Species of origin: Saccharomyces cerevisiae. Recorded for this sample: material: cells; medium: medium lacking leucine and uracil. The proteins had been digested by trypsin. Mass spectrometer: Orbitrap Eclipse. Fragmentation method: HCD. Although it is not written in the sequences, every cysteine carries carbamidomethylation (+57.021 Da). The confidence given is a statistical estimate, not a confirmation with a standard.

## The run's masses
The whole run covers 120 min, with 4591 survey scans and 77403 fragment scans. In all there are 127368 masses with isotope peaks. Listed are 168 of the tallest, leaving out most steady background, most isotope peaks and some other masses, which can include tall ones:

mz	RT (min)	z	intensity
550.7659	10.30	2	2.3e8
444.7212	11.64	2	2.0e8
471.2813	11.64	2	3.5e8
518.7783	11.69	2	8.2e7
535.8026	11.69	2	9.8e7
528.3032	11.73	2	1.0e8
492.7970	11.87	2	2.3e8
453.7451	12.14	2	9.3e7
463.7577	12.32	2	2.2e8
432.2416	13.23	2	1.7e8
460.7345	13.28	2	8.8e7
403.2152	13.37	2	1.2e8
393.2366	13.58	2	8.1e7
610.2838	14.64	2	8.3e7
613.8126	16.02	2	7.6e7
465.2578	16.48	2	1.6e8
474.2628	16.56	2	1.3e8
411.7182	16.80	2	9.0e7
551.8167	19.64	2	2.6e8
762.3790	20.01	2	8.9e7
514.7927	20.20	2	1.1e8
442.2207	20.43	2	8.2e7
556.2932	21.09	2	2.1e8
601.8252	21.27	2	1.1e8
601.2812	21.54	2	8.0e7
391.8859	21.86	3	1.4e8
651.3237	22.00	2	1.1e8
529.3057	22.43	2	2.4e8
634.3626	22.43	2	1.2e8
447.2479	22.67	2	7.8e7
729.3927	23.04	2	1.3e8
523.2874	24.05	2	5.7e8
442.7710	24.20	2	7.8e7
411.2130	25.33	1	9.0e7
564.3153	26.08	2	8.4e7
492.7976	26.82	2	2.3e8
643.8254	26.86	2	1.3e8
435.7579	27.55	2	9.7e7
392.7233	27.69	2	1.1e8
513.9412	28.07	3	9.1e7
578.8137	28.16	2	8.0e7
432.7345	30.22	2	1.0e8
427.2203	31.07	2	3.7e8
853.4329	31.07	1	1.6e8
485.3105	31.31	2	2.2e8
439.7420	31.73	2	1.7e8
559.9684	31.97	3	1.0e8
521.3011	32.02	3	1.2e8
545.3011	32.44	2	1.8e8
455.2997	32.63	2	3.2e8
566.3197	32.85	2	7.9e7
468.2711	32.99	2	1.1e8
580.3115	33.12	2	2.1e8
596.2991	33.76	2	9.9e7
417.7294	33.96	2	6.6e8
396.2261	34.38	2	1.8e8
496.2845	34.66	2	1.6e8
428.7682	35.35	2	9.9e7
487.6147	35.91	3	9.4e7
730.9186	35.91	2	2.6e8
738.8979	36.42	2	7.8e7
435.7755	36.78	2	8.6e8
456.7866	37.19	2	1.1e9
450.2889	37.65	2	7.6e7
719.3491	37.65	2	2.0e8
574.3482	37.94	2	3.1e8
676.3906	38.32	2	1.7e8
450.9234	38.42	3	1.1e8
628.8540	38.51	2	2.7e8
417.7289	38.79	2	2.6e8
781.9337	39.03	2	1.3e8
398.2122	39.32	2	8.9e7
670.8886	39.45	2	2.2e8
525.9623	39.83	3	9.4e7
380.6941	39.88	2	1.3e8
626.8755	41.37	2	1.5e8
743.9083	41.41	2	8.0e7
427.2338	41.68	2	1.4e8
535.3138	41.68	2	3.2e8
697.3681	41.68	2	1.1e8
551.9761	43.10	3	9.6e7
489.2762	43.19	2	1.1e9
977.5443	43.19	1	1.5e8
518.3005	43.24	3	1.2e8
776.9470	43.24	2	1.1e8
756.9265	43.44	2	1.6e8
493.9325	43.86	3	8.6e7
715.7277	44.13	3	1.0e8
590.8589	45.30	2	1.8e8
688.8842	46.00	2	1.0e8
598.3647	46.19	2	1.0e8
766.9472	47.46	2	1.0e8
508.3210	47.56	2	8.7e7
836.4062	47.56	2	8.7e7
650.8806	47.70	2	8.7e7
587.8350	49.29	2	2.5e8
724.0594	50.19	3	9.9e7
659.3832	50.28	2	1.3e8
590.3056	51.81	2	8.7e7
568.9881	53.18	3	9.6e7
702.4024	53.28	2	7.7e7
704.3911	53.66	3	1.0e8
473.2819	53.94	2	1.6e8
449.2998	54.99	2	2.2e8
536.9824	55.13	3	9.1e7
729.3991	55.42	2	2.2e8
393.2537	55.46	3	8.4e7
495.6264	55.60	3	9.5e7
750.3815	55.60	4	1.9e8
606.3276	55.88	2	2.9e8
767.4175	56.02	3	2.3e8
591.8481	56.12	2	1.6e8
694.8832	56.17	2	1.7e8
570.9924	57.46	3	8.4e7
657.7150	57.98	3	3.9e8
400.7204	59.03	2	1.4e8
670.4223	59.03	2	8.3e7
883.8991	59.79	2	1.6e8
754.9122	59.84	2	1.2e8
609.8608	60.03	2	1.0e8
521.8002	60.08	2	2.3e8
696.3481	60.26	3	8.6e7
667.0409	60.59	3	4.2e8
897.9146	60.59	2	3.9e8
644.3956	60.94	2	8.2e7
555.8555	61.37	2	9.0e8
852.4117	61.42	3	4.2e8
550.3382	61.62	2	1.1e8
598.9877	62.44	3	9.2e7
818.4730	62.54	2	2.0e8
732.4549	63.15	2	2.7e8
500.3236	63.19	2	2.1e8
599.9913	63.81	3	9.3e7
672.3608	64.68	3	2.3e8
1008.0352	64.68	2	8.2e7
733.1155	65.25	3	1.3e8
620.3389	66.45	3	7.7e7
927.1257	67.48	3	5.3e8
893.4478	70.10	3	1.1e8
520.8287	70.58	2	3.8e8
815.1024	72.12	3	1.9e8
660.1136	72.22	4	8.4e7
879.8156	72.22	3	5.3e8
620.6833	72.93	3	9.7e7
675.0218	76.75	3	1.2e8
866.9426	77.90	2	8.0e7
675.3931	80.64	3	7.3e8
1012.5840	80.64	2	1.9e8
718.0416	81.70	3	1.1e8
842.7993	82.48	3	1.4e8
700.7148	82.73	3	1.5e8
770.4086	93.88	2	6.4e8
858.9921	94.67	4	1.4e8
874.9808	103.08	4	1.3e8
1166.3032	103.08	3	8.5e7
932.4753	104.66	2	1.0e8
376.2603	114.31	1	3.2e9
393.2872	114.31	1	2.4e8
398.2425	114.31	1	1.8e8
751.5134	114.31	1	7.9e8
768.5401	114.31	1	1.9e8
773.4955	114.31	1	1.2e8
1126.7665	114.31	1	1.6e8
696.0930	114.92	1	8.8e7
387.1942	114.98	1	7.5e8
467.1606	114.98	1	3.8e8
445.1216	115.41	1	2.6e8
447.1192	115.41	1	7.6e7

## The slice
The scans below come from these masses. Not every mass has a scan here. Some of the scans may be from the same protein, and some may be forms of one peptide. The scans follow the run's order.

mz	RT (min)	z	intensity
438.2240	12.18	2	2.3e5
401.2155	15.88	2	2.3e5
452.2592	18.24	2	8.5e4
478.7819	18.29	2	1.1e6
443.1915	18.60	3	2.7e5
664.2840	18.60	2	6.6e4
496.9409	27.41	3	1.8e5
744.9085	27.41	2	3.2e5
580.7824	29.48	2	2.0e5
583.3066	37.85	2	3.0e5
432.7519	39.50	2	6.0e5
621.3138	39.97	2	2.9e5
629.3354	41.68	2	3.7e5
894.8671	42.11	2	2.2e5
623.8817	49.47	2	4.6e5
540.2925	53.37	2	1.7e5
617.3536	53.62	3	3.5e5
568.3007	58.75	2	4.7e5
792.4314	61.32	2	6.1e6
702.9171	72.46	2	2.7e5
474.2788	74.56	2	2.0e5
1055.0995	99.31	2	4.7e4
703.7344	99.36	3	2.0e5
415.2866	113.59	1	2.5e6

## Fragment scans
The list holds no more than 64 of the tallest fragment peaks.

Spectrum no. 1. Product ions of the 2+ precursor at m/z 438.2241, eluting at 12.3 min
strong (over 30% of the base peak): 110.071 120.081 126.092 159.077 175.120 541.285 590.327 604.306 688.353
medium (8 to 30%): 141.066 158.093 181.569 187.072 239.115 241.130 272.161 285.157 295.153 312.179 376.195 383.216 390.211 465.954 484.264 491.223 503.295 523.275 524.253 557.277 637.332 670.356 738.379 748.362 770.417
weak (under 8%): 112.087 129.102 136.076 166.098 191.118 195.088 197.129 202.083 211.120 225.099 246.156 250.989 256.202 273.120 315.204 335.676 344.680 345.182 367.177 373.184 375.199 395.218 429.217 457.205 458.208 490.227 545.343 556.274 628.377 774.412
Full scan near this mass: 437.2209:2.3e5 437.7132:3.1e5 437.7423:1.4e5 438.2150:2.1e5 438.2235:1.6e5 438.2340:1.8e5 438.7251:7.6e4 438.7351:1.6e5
Peaks accounted for: [(175.120, "y1"), (524.253, "y4"), (637.332, "y5"), (738.379, "y6"), (239.115, "b2"), (158.093, "y1-NH3"), (273.120, "y2-NH3"), (211.120, "a2"), (429.217, "precursor-H2O++"), (110.071, "Imm-H"), (112.087, "Imm-R-NH3"), (136.076, "Imm-Y")]
Top candidate: HTLAYDR
ID confidence: fairly confident, 90%
From: Pre-mRNA-splicing factor 8 (PRP8, P33334)

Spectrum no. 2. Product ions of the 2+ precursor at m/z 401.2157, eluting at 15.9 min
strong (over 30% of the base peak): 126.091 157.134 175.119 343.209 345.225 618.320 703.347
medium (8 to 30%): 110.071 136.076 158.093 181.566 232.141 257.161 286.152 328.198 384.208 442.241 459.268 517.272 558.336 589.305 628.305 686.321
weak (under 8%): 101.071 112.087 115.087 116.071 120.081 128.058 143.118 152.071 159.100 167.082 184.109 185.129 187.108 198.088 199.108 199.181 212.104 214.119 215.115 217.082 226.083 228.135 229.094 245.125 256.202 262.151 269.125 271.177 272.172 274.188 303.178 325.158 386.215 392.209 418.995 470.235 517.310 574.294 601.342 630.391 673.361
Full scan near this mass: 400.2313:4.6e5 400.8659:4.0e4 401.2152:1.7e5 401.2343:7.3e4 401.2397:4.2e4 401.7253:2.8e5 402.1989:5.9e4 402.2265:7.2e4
Peaks accounted for: [(175.119, "y1"), (232.141, "y2"), (345.225, "y3"), (459.268, "y4"), (558.336, "y5"), (673.361, "y6"), (158.093, "y1-NH3"), (215.115, "y2-NH3"), (328.198, "y3-NH3"), (442.241, "y4-NH3"), (226.083, "b2-H2O"), (101.071, "a1"), (392.209, "precursor-H2O++"), (112.087, "Imm-R-NH3")]
Top candidate: QDVNLGR
ID confidence: confident, 99%
From: Pre-mRNA-splicing factor 8 (PRP8, P33334)

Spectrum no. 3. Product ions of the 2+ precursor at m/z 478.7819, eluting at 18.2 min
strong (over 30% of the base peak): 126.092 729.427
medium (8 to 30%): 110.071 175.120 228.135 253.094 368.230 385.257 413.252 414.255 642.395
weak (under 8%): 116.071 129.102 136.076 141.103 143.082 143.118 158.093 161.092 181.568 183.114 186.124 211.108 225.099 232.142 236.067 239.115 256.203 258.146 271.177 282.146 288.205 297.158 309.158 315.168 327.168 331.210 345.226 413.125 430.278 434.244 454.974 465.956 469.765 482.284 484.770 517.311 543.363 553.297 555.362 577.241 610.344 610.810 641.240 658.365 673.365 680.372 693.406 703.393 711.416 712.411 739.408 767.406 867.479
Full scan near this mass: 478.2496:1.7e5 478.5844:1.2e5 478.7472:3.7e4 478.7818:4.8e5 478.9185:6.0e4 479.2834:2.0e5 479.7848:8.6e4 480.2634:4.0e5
Peaks accounted for: [(175.120, "y1"), (288.205, "y2"), (385.257, "y3"), (555.362, "y4"), (642.395, "y5"), (729.427, "y6"), (228.135, "b2"), (315.168, "b3"), (158.093, "y1-NH3"), (271.177, "y2-NH3"), (368.230, "y3-NH3"), (711.416, "y6-H2O"), (211.108, "b2-NH3"), (297.158, "b3-H2O"), (258.146, "int. K(ac)S"), (126.092, "Imm-K(ac)-NH3"), (143.118, "Imm-K(ac)")]
Top candidate: GK(ac)SSK(ac)PLR
ID confidence: fairly confident, 90%
From: Protein AST1 (AST1, P35183) (or a close relative)

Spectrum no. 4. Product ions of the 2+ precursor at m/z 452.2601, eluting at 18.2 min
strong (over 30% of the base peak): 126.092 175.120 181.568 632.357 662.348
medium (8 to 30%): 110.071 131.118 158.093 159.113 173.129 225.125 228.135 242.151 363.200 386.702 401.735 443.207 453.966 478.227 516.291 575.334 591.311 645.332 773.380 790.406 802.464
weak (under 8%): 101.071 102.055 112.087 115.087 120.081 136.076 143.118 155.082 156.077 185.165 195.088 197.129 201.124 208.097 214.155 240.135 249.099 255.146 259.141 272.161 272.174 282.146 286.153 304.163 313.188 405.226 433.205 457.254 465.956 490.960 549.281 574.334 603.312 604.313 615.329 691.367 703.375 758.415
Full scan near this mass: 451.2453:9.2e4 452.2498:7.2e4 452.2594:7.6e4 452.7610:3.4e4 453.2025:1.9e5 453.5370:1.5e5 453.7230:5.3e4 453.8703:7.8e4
Peaks accounted for: [(175.120, "y1"), (405.226, "y3"), (575.334, "y4"), (632.357, "y5"), (802.464, "y6"), (401.735, "y6++"), (272.161, "b2"), (158.093, "y1-NH3"), (615.329, "y5-NH3"), (112.087, "Imm-R-NH3"), (126.092, "Imm-K(ac)-NH3"), (143.118, "Imm-K(ac)")]
Top candidate: TK(ac)GK(ac)MVR
ID confidence: fairly confident, 90%
From: Pre-mRNA-splicing factor 8 (PRP8, P33334)

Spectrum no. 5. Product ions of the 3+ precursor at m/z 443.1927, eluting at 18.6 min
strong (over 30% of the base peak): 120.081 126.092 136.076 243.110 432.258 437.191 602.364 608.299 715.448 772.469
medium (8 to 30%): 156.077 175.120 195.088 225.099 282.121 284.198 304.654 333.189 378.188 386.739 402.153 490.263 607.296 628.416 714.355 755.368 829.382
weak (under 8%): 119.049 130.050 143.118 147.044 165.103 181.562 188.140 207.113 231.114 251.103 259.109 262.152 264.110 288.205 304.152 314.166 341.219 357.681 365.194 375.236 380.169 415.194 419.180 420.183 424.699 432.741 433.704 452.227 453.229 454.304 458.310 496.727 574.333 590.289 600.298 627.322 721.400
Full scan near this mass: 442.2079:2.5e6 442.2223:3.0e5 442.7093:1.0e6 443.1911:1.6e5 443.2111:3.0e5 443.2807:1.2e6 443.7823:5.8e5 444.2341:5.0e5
Peaks accounted for: [(175.120, "y1"), (262.152, "y2"), (375.236, "y3"), (490.263, "y4"), (627.322, "y5"), (314.166, "y5++"), (714.355, "y6"), (357.681, "y6++"), (829.382, "y7"), (415.194, "y7++"), (496.727, "y8++"), (437.191, "precursor-H2O+++"), (136.076, "Imm-Y")]
Top candidate: YGDYDSHDISR
ID confidence: confident, 99%
From: Pre-mRNA-splicing factor 8 (PRP8, P33334)

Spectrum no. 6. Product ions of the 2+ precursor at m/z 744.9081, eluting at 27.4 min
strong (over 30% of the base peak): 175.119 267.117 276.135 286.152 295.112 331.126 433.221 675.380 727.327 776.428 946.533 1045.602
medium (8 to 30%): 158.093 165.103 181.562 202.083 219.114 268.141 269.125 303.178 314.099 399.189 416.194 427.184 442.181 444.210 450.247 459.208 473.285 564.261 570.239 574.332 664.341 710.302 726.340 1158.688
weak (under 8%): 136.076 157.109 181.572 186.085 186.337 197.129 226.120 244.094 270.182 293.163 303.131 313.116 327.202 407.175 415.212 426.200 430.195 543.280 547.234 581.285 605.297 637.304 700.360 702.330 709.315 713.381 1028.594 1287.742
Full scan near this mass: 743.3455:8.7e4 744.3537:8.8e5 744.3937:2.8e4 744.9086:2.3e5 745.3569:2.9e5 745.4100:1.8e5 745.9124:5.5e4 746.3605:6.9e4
Peaks accounted for: [(175.119, "y1"), (303.178, "y2"), (473.285, "y3"), (574.332, "y4"), (675.380, "y5"), (776.428, "y6"), (946.533, "y7"), (1045.602, "y8"), (1158.688, "y9"), (1287.742, "y10"), (202.083, "b2"), (331.126, "b3"), (444.210, "b4"), (543.280, "b5"), (713.381, "b6"), (157.109, "y1-H2O"), (158.093, "y1-NH3"), (286.152, "y2-NH3"), (313.116, "b3-H2O"), (314.099, "b3-NH3"), (426.200, "b4-H2O"), (427.184, "b4-NH3"), (303.131, "a3"), (244.094, "int. NE"), (270.182, "int. VK(ac)")]
Top candidate: SNEIVK(ac)TTTK(ac)QR
ID confidence: fairly confident, 90%
From: Pre-mRNA-splicing factor 8 (PRP8, P33334)

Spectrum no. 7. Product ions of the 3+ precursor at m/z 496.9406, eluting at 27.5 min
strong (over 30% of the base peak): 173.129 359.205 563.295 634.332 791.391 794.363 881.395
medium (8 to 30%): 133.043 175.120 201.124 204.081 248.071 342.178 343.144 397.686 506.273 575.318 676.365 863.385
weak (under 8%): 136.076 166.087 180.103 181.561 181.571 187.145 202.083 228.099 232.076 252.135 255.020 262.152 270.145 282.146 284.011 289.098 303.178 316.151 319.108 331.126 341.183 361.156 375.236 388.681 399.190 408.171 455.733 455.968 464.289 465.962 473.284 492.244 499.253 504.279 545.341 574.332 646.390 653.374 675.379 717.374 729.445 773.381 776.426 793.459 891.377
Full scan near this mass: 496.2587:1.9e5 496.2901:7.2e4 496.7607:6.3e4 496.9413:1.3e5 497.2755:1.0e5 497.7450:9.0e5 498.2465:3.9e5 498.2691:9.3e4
Peaks accounted for: [(175.120, "y1"), (303.178, "y2"), (473.284, "y3"), (574.332, "y4"), (675.379, "y5"), (776.426, "y6"), (202.083, "b2"), (331.126, "b3")]
Top candidate: SNEIVK(ac)TTTK(ac)QR
ID confidence: doubtful, 35%
From: Pre-mRNA-splicing factor 8 (PRP8, P33334), if the peptide is right

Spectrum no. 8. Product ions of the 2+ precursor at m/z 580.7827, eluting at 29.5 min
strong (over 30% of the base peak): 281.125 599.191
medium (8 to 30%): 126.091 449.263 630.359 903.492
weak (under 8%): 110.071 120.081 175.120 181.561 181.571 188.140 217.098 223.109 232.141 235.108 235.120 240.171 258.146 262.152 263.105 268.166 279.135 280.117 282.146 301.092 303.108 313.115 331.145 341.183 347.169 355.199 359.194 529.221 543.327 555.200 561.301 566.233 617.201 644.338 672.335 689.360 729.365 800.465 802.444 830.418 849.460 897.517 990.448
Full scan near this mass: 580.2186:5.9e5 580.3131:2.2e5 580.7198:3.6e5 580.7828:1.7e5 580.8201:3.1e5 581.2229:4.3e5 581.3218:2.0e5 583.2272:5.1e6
Peaks accounted for: [(175.120, "y1"), (262.152, "y2"), (644.338, "y5"), (830.418, "y6"), (990.448, "y7"), (331.145, "b2"), (126.091, "Imm-K(ac)-NH3")]
Top candidate: K(ac)CWPK(ac)DSR
ID confidence: tentative, 40%
From: Pre-mRNA-splicing factor 8 (PRP8, P33334), if the peptide is right

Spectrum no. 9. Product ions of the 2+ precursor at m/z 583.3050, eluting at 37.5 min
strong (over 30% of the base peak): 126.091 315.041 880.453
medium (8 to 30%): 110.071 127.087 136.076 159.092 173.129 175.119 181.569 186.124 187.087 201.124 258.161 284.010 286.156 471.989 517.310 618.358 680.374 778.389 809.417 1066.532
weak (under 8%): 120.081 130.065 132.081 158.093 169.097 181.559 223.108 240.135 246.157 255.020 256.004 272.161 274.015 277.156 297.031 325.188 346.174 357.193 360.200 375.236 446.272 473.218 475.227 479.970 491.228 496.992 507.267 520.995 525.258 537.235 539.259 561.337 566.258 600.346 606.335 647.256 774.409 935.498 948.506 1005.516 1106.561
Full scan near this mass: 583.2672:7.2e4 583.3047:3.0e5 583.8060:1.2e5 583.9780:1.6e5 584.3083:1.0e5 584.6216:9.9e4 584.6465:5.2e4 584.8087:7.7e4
Peaks accounted for: [(175.119, "y1"), (446.272, "y3"), (517.310, "y4"), (680.374, "y5"), (809.417, "y6"), (880.453, "y7"), (1066.532, "y8"), (286.156, "b2"), (357.193, "b3"), (158.093, "y1-NH3"), (525.258, "y8-NH3++"), (258.161, "a2"), (272.161, "int. TK(ac)"), (126.091, "Imm-K(ac)-NH3"), (136.076, "Imm-Y"), (159.092, "Imm-W")]
Top candidate: VWAEYATK(ac)R
ID confidence: confident, 99%
From: Pre-mRNA-splicing factor 8 (PRP8, P33334)

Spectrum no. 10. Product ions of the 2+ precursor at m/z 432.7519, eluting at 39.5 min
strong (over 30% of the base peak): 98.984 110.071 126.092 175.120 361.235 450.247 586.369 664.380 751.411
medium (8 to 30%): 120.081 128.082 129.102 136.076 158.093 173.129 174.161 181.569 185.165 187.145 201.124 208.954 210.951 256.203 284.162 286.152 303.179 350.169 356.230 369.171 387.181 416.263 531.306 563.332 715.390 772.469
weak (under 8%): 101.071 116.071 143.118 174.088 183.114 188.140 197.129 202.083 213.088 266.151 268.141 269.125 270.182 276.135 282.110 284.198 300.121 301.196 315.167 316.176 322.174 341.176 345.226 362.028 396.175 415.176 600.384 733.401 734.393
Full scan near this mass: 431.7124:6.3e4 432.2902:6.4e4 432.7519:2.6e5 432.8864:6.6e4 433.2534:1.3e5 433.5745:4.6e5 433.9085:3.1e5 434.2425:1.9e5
Peaks accounted for: [(175.120, "y1"), (303.179, "y2"), (450.247, "y3"), (563.332, "y4"), (664.380, "y5"), (751.411, "y6"), (201.124, "b2"), (158.093, "y1-NH3"), (286.152, "y2-NH3"), (733.401, "y6-H2O"), (734.393, "y6-NH3"), (183.114, "b2-H2O"), (284.162, "b3-H2O"), (173.129, "a2"), (276.135, "int. FQ"), (101.071, "Imm-Q"), (120.081, "Imm-F")]
Top candidate: ISTLFQR
ID confidence: confident, 99%
From: Pre-mRNA-splicing factor 8 (PRP8, P33334)

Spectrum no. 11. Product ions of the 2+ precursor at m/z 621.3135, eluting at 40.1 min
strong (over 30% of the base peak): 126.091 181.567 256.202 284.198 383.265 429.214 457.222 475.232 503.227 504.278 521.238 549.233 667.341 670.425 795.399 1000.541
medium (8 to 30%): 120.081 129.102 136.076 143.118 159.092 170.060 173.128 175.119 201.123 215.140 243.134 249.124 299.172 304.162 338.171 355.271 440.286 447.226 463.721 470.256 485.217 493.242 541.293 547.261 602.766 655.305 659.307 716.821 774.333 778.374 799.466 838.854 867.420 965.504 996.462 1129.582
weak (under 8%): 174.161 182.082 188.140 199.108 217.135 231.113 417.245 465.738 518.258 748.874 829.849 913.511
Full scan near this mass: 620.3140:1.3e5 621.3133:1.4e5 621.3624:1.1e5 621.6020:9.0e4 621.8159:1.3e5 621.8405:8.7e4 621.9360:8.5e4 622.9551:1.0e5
Peaks accounted for: [(175.119, "y1"), (304.162, "y2"), (417.245, "y3"), (504.278, "y4"), (667.341, "y5"), (795.399, "y6"), (965.504, "y7"), (447.226, "b3"), (778.374, "y6-NH3"), (429.214, "b3-H2O"), (249.124, "a2"), (120.081, "Imm-F"), (126.091, "Imm-K(ac)-NH3"), (136.076, "Imm-Y"), (143.118, "Imm-K(ac)")]
Top candidate: EFK(ac)QYSLER
ID confidence: confident, 99%
From: Pre-mRNA-splicing factor 8 (PRP8, P33334)

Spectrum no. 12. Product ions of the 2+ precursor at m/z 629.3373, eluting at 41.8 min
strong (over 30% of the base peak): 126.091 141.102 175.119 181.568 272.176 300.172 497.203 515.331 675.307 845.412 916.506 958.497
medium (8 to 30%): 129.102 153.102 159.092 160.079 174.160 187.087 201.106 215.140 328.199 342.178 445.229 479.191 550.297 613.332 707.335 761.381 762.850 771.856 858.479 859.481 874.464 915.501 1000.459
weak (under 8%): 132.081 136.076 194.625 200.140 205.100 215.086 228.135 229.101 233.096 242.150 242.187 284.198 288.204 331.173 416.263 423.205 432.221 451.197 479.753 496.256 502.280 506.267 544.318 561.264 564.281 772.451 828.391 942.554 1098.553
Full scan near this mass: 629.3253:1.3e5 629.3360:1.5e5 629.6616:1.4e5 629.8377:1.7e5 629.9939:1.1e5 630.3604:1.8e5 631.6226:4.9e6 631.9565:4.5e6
Peaks accounted for: [(175.119, "y1"), (432.221, "y3"), (561.264, "y4"), (675.307, "y5"), (845.412, "y6"), (423.205, "y6++"), (958.497, "y7"), (479.753, "y7++"), (300.172, "b2"), (828.391, "y6-NH3"), (564.281, "y8-NH3++"), (272.176, "a2"), (126.091, "Imm-K(ac)-NH3"), (159.092, "Imm-W")]
Top candidate: LWIK(ac)NEQER
ID confidence: confident, 99%
From: Pre-mRNA-splicing factor 8 (PRP8, P33334)
Likely also present: MTIEGEESHLSEEQLR/3 at m/z 629.97, with b2 233.096, y2 288.204, y3 416.263, y6 761.381, y7 874.464, y9 1098.553

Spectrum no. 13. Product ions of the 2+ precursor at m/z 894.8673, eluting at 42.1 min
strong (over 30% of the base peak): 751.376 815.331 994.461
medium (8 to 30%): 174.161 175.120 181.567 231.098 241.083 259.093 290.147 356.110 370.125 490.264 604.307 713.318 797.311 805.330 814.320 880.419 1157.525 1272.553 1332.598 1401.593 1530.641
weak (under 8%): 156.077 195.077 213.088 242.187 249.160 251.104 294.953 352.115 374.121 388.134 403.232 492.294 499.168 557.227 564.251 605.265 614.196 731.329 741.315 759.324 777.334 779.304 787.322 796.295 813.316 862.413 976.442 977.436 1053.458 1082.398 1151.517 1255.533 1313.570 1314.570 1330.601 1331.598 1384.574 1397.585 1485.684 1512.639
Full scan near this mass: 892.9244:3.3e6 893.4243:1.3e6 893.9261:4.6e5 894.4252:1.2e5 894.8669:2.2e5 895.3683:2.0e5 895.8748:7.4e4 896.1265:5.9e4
Peaks accounted for: [(175.120, "y1"), (290.147, "y2"), (403.232, "y3"), (490.264, "y4"), (604.307, "y5"), (751.376, "y6"), (880.419, "y7"), (994.461, "y8"), (1157.525, "y9"), (1272.553, "y10"), (1401.593, "y11"), (1530.641, "y12"), (259.093, "b2"), (388.134, "b3"), (862.413, "y7-H2O"), (977.436, "y8-NH3"), (1255.533, "y10-NH3"), (1384.574, "y11-NH3"), (1512.639, "y12-H2O"), (241.083, "b2-H2O"), (370.125, "b3-H2O"), (499.168, "b4-H2O"), (614.196, "b5-H2O"), (231.098, "a2"), (356.110, "int. EED-H2O"), (374.121, "int. EED")]
Top candidate: EEEEDYNEFNSIDR
ID confidence: confident, 99%
From: Pre-mRNA-splicing factor 8 (PRP8, P33334)

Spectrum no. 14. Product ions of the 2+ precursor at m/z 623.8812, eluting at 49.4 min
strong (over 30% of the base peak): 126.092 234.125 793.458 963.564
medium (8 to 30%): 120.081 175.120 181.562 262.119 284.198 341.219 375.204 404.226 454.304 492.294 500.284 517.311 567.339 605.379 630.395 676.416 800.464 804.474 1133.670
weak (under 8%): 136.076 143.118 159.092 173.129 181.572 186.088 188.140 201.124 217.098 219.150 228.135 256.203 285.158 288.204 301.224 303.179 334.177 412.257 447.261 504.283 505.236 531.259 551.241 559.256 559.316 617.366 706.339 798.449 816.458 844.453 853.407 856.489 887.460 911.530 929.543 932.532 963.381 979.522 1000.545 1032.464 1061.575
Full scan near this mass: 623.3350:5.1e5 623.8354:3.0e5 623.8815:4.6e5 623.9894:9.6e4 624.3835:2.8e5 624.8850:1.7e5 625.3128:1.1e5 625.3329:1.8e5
Peaks accounted for: [(175.120, "y1"), (303.179, "y2"), (404.226, "y3"), (517.311, "y4"), (630.395, "y5"), (793.458, "y6"), (963.564, "y7"), (1133.670, "y8"), (567.339, "y8++"), (284.198, "b2"), (454.304, "b3"), (617.366, "b4"), (500.284, "y4-NH3"), (256.203, "a2"), (334.177, "int. K(ac)Y"), (341.219, "int. K(ac)K(ac)"), (447.261, "int. K(ac)YL"), (504.283, "int. K(ac)K(ac)Y"), (126.092, "Imm-K(ac)-NH3"), (136.076, "Imm-Y"), (143.118, "Imm-K(ac)")]
Top candidate: IK(ac)K(ac)YLLTQR
ID confidence: fairly confident, 90%
From: Pre-mRNA-splicing factor 8 (PRP8, P33334)

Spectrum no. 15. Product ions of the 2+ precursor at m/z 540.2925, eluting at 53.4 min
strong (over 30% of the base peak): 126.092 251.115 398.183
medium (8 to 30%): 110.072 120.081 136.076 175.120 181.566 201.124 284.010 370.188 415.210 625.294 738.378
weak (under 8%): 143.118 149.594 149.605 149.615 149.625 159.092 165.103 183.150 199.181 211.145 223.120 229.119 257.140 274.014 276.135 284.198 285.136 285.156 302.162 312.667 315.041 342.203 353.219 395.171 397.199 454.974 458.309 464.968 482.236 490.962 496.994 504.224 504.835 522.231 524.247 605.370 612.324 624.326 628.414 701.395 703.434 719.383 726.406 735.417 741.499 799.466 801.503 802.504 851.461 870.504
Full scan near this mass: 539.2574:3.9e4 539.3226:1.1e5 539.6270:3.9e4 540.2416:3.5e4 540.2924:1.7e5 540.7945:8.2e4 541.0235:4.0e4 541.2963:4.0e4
Peaks accounted for: [(175.120, "y1"), (524.247, "y4"), (625.294, "y5"), (738.378, "y6"), (851.461, "y7"), (229.119, "b2"), (342.203, "b3"), (201.124, "a2"), (136.076, "Imm-Y")]
Top candidate: DLILTEYGR
ID confidence: confident, 99%
From: Pre-mRNA-splicing factor 8 (PRP8, P33334)

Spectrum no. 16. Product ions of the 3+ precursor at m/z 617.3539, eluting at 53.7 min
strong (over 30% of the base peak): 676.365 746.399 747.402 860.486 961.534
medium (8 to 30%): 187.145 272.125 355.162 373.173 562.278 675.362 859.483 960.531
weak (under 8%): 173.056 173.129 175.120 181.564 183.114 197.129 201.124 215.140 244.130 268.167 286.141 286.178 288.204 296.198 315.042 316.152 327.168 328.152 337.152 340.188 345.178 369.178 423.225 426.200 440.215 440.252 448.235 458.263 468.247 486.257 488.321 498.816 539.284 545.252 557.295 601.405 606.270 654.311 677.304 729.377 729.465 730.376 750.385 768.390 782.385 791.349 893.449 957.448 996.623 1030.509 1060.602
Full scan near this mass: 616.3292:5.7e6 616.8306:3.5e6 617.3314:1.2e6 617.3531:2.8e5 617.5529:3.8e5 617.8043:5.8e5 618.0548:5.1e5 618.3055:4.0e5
Peaks accounted for: [(175.120, "y1"), (488.321, "y4"), (601.405, "y5"), (729.465, "y6"), (996.623, "y8"), (498.816, "y8++"), (201.124, "b2"), (183.114, "b2-H2O"), (173.129, "a2")]
Top candidate: SLPK(ac)EEQPK(ac)QIIVTR
ID confidence: doubtful, 35%
From: Pre-mRNA-splicing factor 8 (PRP8, P33334), if the peptide is right

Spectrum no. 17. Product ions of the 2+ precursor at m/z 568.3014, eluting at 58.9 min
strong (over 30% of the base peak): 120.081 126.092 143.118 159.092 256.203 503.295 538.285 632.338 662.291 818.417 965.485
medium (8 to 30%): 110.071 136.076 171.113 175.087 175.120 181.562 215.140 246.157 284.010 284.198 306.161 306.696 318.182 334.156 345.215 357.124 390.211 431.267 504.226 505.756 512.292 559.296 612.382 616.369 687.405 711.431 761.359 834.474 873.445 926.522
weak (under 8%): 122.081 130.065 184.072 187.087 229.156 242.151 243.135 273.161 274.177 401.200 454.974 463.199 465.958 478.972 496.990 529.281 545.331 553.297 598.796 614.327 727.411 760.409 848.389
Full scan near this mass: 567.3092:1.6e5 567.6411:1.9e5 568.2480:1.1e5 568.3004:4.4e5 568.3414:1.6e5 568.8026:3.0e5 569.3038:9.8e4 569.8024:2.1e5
Peaks accounted for: [(175.120, "y1"), (390.211, "y3"), (503.295, "y4"), (632.338, "y5"), (818.417, "y6"), (965.485, "y7"), (171.113, "b2"), (318.182, "b3"), (614.327, "y5-H2O"), (401.200, "y6-NH3++"), (143.118, "a2"), (559.296, "precursor-H2O++"), (215.140, "int. EI-CO"), (242.151, "int. IQ"), (243.135, "int. EI"), (306.161, "int. FW-CO"), (334.156, "int. FW"), (463.199, "int. FWE"), (120.081, "Imm-F"), (159.092, "Imm-W")]
Top candidate: AVFWEIQSR
ID confidence: confident, 99%
From: Pre-mRNA-splicing factor 8 (PRP8, P33334)

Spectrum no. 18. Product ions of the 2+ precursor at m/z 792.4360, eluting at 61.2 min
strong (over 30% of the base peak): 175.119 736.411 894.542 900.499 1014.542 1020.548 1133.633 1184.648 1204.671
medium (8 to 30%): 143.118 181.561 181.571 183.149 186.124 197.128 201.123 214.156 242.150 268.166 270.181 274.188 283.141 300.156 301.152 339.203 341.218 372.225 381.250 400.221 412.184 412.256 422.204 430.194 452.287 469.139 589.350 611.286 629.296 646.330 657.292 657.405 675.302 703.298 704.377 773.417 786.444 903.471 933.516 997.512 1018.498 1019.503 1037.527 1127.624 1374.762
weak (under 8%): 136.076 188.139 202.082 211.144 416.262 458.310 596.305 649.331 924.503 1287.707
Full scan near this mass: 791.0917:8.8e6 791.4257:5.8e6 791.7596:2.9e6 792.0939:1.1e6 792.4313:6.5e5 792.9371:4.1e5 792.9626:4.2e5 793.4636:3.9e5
Peaks accounted for: [(175.119, "y1"), (458.310, "y3"), (589.350, "y4"), (704.377, "y5"), (900.499, "y7"), (1014.542, "y8"), (1127.624, "y9"), (1184.648, "y10"), (301.152, "b3"), (400.221, "b4"), (997.512, "y8-NH3"), (283.141, "b3-H2O"), (372.225, "a4"), (270.181, "int. VGL"), (143.118, "Imm-K(ac)")]
Top candidate: VSNVGLNPVDMK(ac)IR
ID confidence: confident, 99%
From: Protein AST1 (AST1, P35183)

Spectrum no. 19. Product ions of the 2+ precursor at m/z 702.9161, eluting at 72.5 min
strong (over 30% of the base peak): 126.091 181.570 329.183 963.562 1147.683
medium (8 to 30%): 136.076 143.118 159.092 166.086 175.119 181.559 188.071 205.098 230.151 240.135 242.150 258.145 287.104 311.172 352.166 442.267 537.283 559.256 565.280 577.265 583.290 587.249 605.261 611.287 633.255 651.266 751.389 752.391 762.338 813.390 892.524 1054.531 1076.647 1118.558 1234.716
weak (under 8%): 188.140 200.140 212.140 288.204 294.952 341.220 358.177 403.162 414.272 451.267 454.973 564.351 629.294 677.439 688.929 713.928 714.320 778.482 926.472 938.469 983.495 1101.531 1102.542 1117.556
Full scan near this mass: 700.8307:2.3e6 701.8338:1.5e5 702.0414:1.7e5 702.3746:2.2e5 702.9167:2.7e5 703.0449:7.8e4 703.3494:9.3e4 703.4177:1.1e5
Peaks accounted for: [(175.119, "y1"), (288.204, "y2"), (451.267, "y3"), (564.351, "y4"), (677.439, "y5"), (778.482, "y6"), (892.524, "y7"), (963.562, "y8"), (1076.647, "y9"), (1147.683, "y10"), (1234.716, "y11"), (258.145, "b2"), (329.183, "b3"), (442.267, "b4"), (240.135, "b2-H2O"), (311.172, "b3-H2O"), (143.118, "a1"), (230.151, "a2"), (414.272, "a4"), (126.091, "Imm-K(ac)-NH3"), (136.076, "Imm-Y")]
Top candidate: K(ac)SAIANTLLYLR
ID confidence: confident, 99%
From: Pre-mRNA-splicing factor 8 (PRP8, P33334)

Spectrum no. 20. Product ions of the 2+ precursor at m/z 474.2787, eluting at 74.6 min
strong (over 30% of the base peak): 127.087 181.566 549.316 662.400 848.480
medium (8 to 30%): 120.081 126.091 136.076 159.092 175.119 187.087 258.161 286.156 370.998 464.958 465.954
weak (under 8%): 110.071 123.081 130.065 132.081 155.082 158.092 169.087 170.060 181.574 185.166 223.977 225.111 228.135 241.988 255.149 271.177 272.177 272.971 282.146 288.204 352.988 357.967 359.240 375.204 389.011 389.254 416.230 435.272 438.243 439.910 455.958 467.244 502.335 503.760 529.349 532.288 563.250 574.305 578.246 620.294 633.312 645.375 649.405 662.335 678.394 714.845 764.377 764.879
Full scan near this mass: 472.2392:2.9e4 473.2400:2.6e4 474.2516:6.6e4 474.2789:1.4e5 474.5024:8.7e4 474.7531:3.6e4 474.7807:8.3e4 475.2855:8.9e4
Peaks accounted for: [(175.119, "y1"), (288.204, "y2"), (435.272, "y3"), (549.316, "y4"), (662.400, "y5"), (848.480, "y6"), (286.156, "b2"), (158.092, "y1-NH3"), (271.177, "y2-NH3"), (532.288, "y4-NH3"), (645.375, "y5-NH3"), (416.230, "y6-NH3++"), (258.161, "a2"), (228.135, "int. LN"), (375.204, "int. LNF"), (120.081, "Imm-F"), (159.092, "Imm-W")]
Top candidate: VWLNFLR
ID confidence: confident, 99%
From: Pre-mRNA-splicing factor 8 (PRP8, P33334)

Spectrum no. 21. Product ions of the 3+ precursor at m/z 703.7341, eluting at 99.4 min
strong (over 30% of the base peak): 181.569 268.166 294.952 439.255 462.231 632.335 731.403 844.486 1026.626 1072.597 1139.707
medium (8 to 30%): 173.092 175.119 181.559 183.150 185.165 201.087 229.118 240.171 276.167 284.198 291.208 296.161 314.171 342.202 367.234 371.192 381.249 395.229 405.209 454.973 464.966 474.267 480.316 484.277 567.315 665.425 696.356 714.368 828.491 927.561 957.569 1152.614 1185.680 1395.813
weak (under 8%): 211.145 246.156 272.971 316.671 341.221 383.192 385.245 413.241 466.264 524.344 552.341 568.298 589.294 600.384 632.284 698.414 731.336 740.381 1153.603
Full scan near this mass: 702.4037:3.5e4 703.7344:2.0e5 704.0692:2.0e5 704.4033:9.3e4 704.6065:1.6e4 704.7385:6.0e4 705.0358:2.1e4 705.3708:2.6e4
Peaks accounted for: [(175.119, "y1"), (276.167, "y2"), (405.209, "y3"), (462.231, "y4"), (632.335, "y5"), (316.671, "y5++"), (731.403, "y6"), (844.486, "y7"), (957.569, "y8"), (1072.597, "y9"), (1185.680, "y10"), (1395.813, "y12"), (698.414, "y12++"), (201.087, "b2"), (314.171, "b3"), (413.241, "b4"), (484.277, "b5"), (714.368, "b7"), (1152.614, "b11"), (296.161, "b3-H2O"), (395.229, "b4-H2O"), (466.264, "b5-H2O"), (567.315, "b6-H2O"), (696.356, "b7-H2O"), (173.092, "a2"), (385.245, "a4"), (183.150, "int. PL-CO"), (211.145, "int. PL"), (229.118, "int. LD"), (284.198, "int. AIV"), (342.202, "int. LLD"), (439.255, "int. PLLD"), (552.341, "int. PLLDI"), (665.425, "int. PLLDIL")]
Top candidate: EAIVATEPLLDILVK(ac)GETR
ID confidence: confident, 99%
From: Pre-mRNA-splicing factor 8 (PRP8, P33334)

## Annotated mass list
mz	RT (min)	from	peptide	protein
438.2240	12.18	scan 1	HTLAYDR	PRP8
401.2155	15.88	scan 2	QDVNLGR	PRP8
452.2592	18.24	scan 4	TK(ac)GK(ac)MVR	PRP8
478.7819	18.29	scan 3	GK(ac)SSK(ac)PLR	AST1 (or a close relative)
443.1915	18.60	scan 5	YGDYDSHDISR	PRP8
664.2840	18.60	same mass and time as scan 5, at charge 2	YGDYDSHDISR	PRP8
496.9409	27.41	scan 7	SNEIVK(ac)TTTK(ac)QR (only a guess)	PRP8, if the peptide is right
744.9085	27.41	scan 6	SNEIVK(ac)TTTK(ac)QR	PRP8
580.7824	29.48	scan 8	K(ac)CWPK(ac)DSR (only a guess)	PRP8, if the peptide is right
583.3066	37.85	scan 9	VWAEYATK(ac)R	PRP8
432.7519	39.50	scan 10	ISTLFQR	PRP8
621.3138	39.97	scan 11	EFK(ac)QYSLER	PRP8
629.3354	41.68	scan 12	LWIK(ac)NEQER	PRP8
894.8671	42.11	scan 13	EEEEDYNEFNSIDR	PRP8
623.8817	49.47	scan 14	IK(ac)K(ac)YLLTQR	PRP8
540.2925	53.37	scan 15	DLILTEYGR	PRP8
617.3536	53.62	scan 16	SLPK(ac)EEQPK(ac)QIIVTR (only a guess)	PRP8, if the peptide is right
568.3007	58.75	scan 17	AVFWEIQSR	PRP8
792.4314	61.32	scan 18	VSNVGLNPVDMK(ac)IR	AST1
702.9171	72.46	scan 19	K(ac)SAIANTLLYLR	PRP8
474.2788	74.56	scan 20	VWLNFLR	PRP8
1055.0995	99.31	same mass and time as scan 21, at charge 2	EAIVATEPLLDILVK(ac)GETR	PRP8
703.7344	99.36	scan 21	EAIVATEPLLDILVK(ac)GETR	PRP8
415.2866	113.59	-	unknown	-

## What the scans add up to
- Scans 1, 2, 4, 5, 6, 9, 10, 11, 12, 13, 14, 15, 17, 19, 20 and 21: 16 peptides of Pre-mRNA-splicing factor 8 (PRP8, P33334). These scans cover residues 359-372, 489-495, 710-716, 738-749, 855-863, 954-962, 1218-1233, 1348-1366, 1457-1465, 1491-1497, 1500-1506, 1513-1521, 1740-1750, 2057-2065 and 2154-2165 of its 2413 residues. Scans 7, 8 and 16 may belong here too.
- Scans 3 and 18: 2 peptides of Protein AST1 (AST1, P35183). These scans cover residues 83-96 and 262-269 of its 429 residues. 1 of the peptides could also come from a close relative.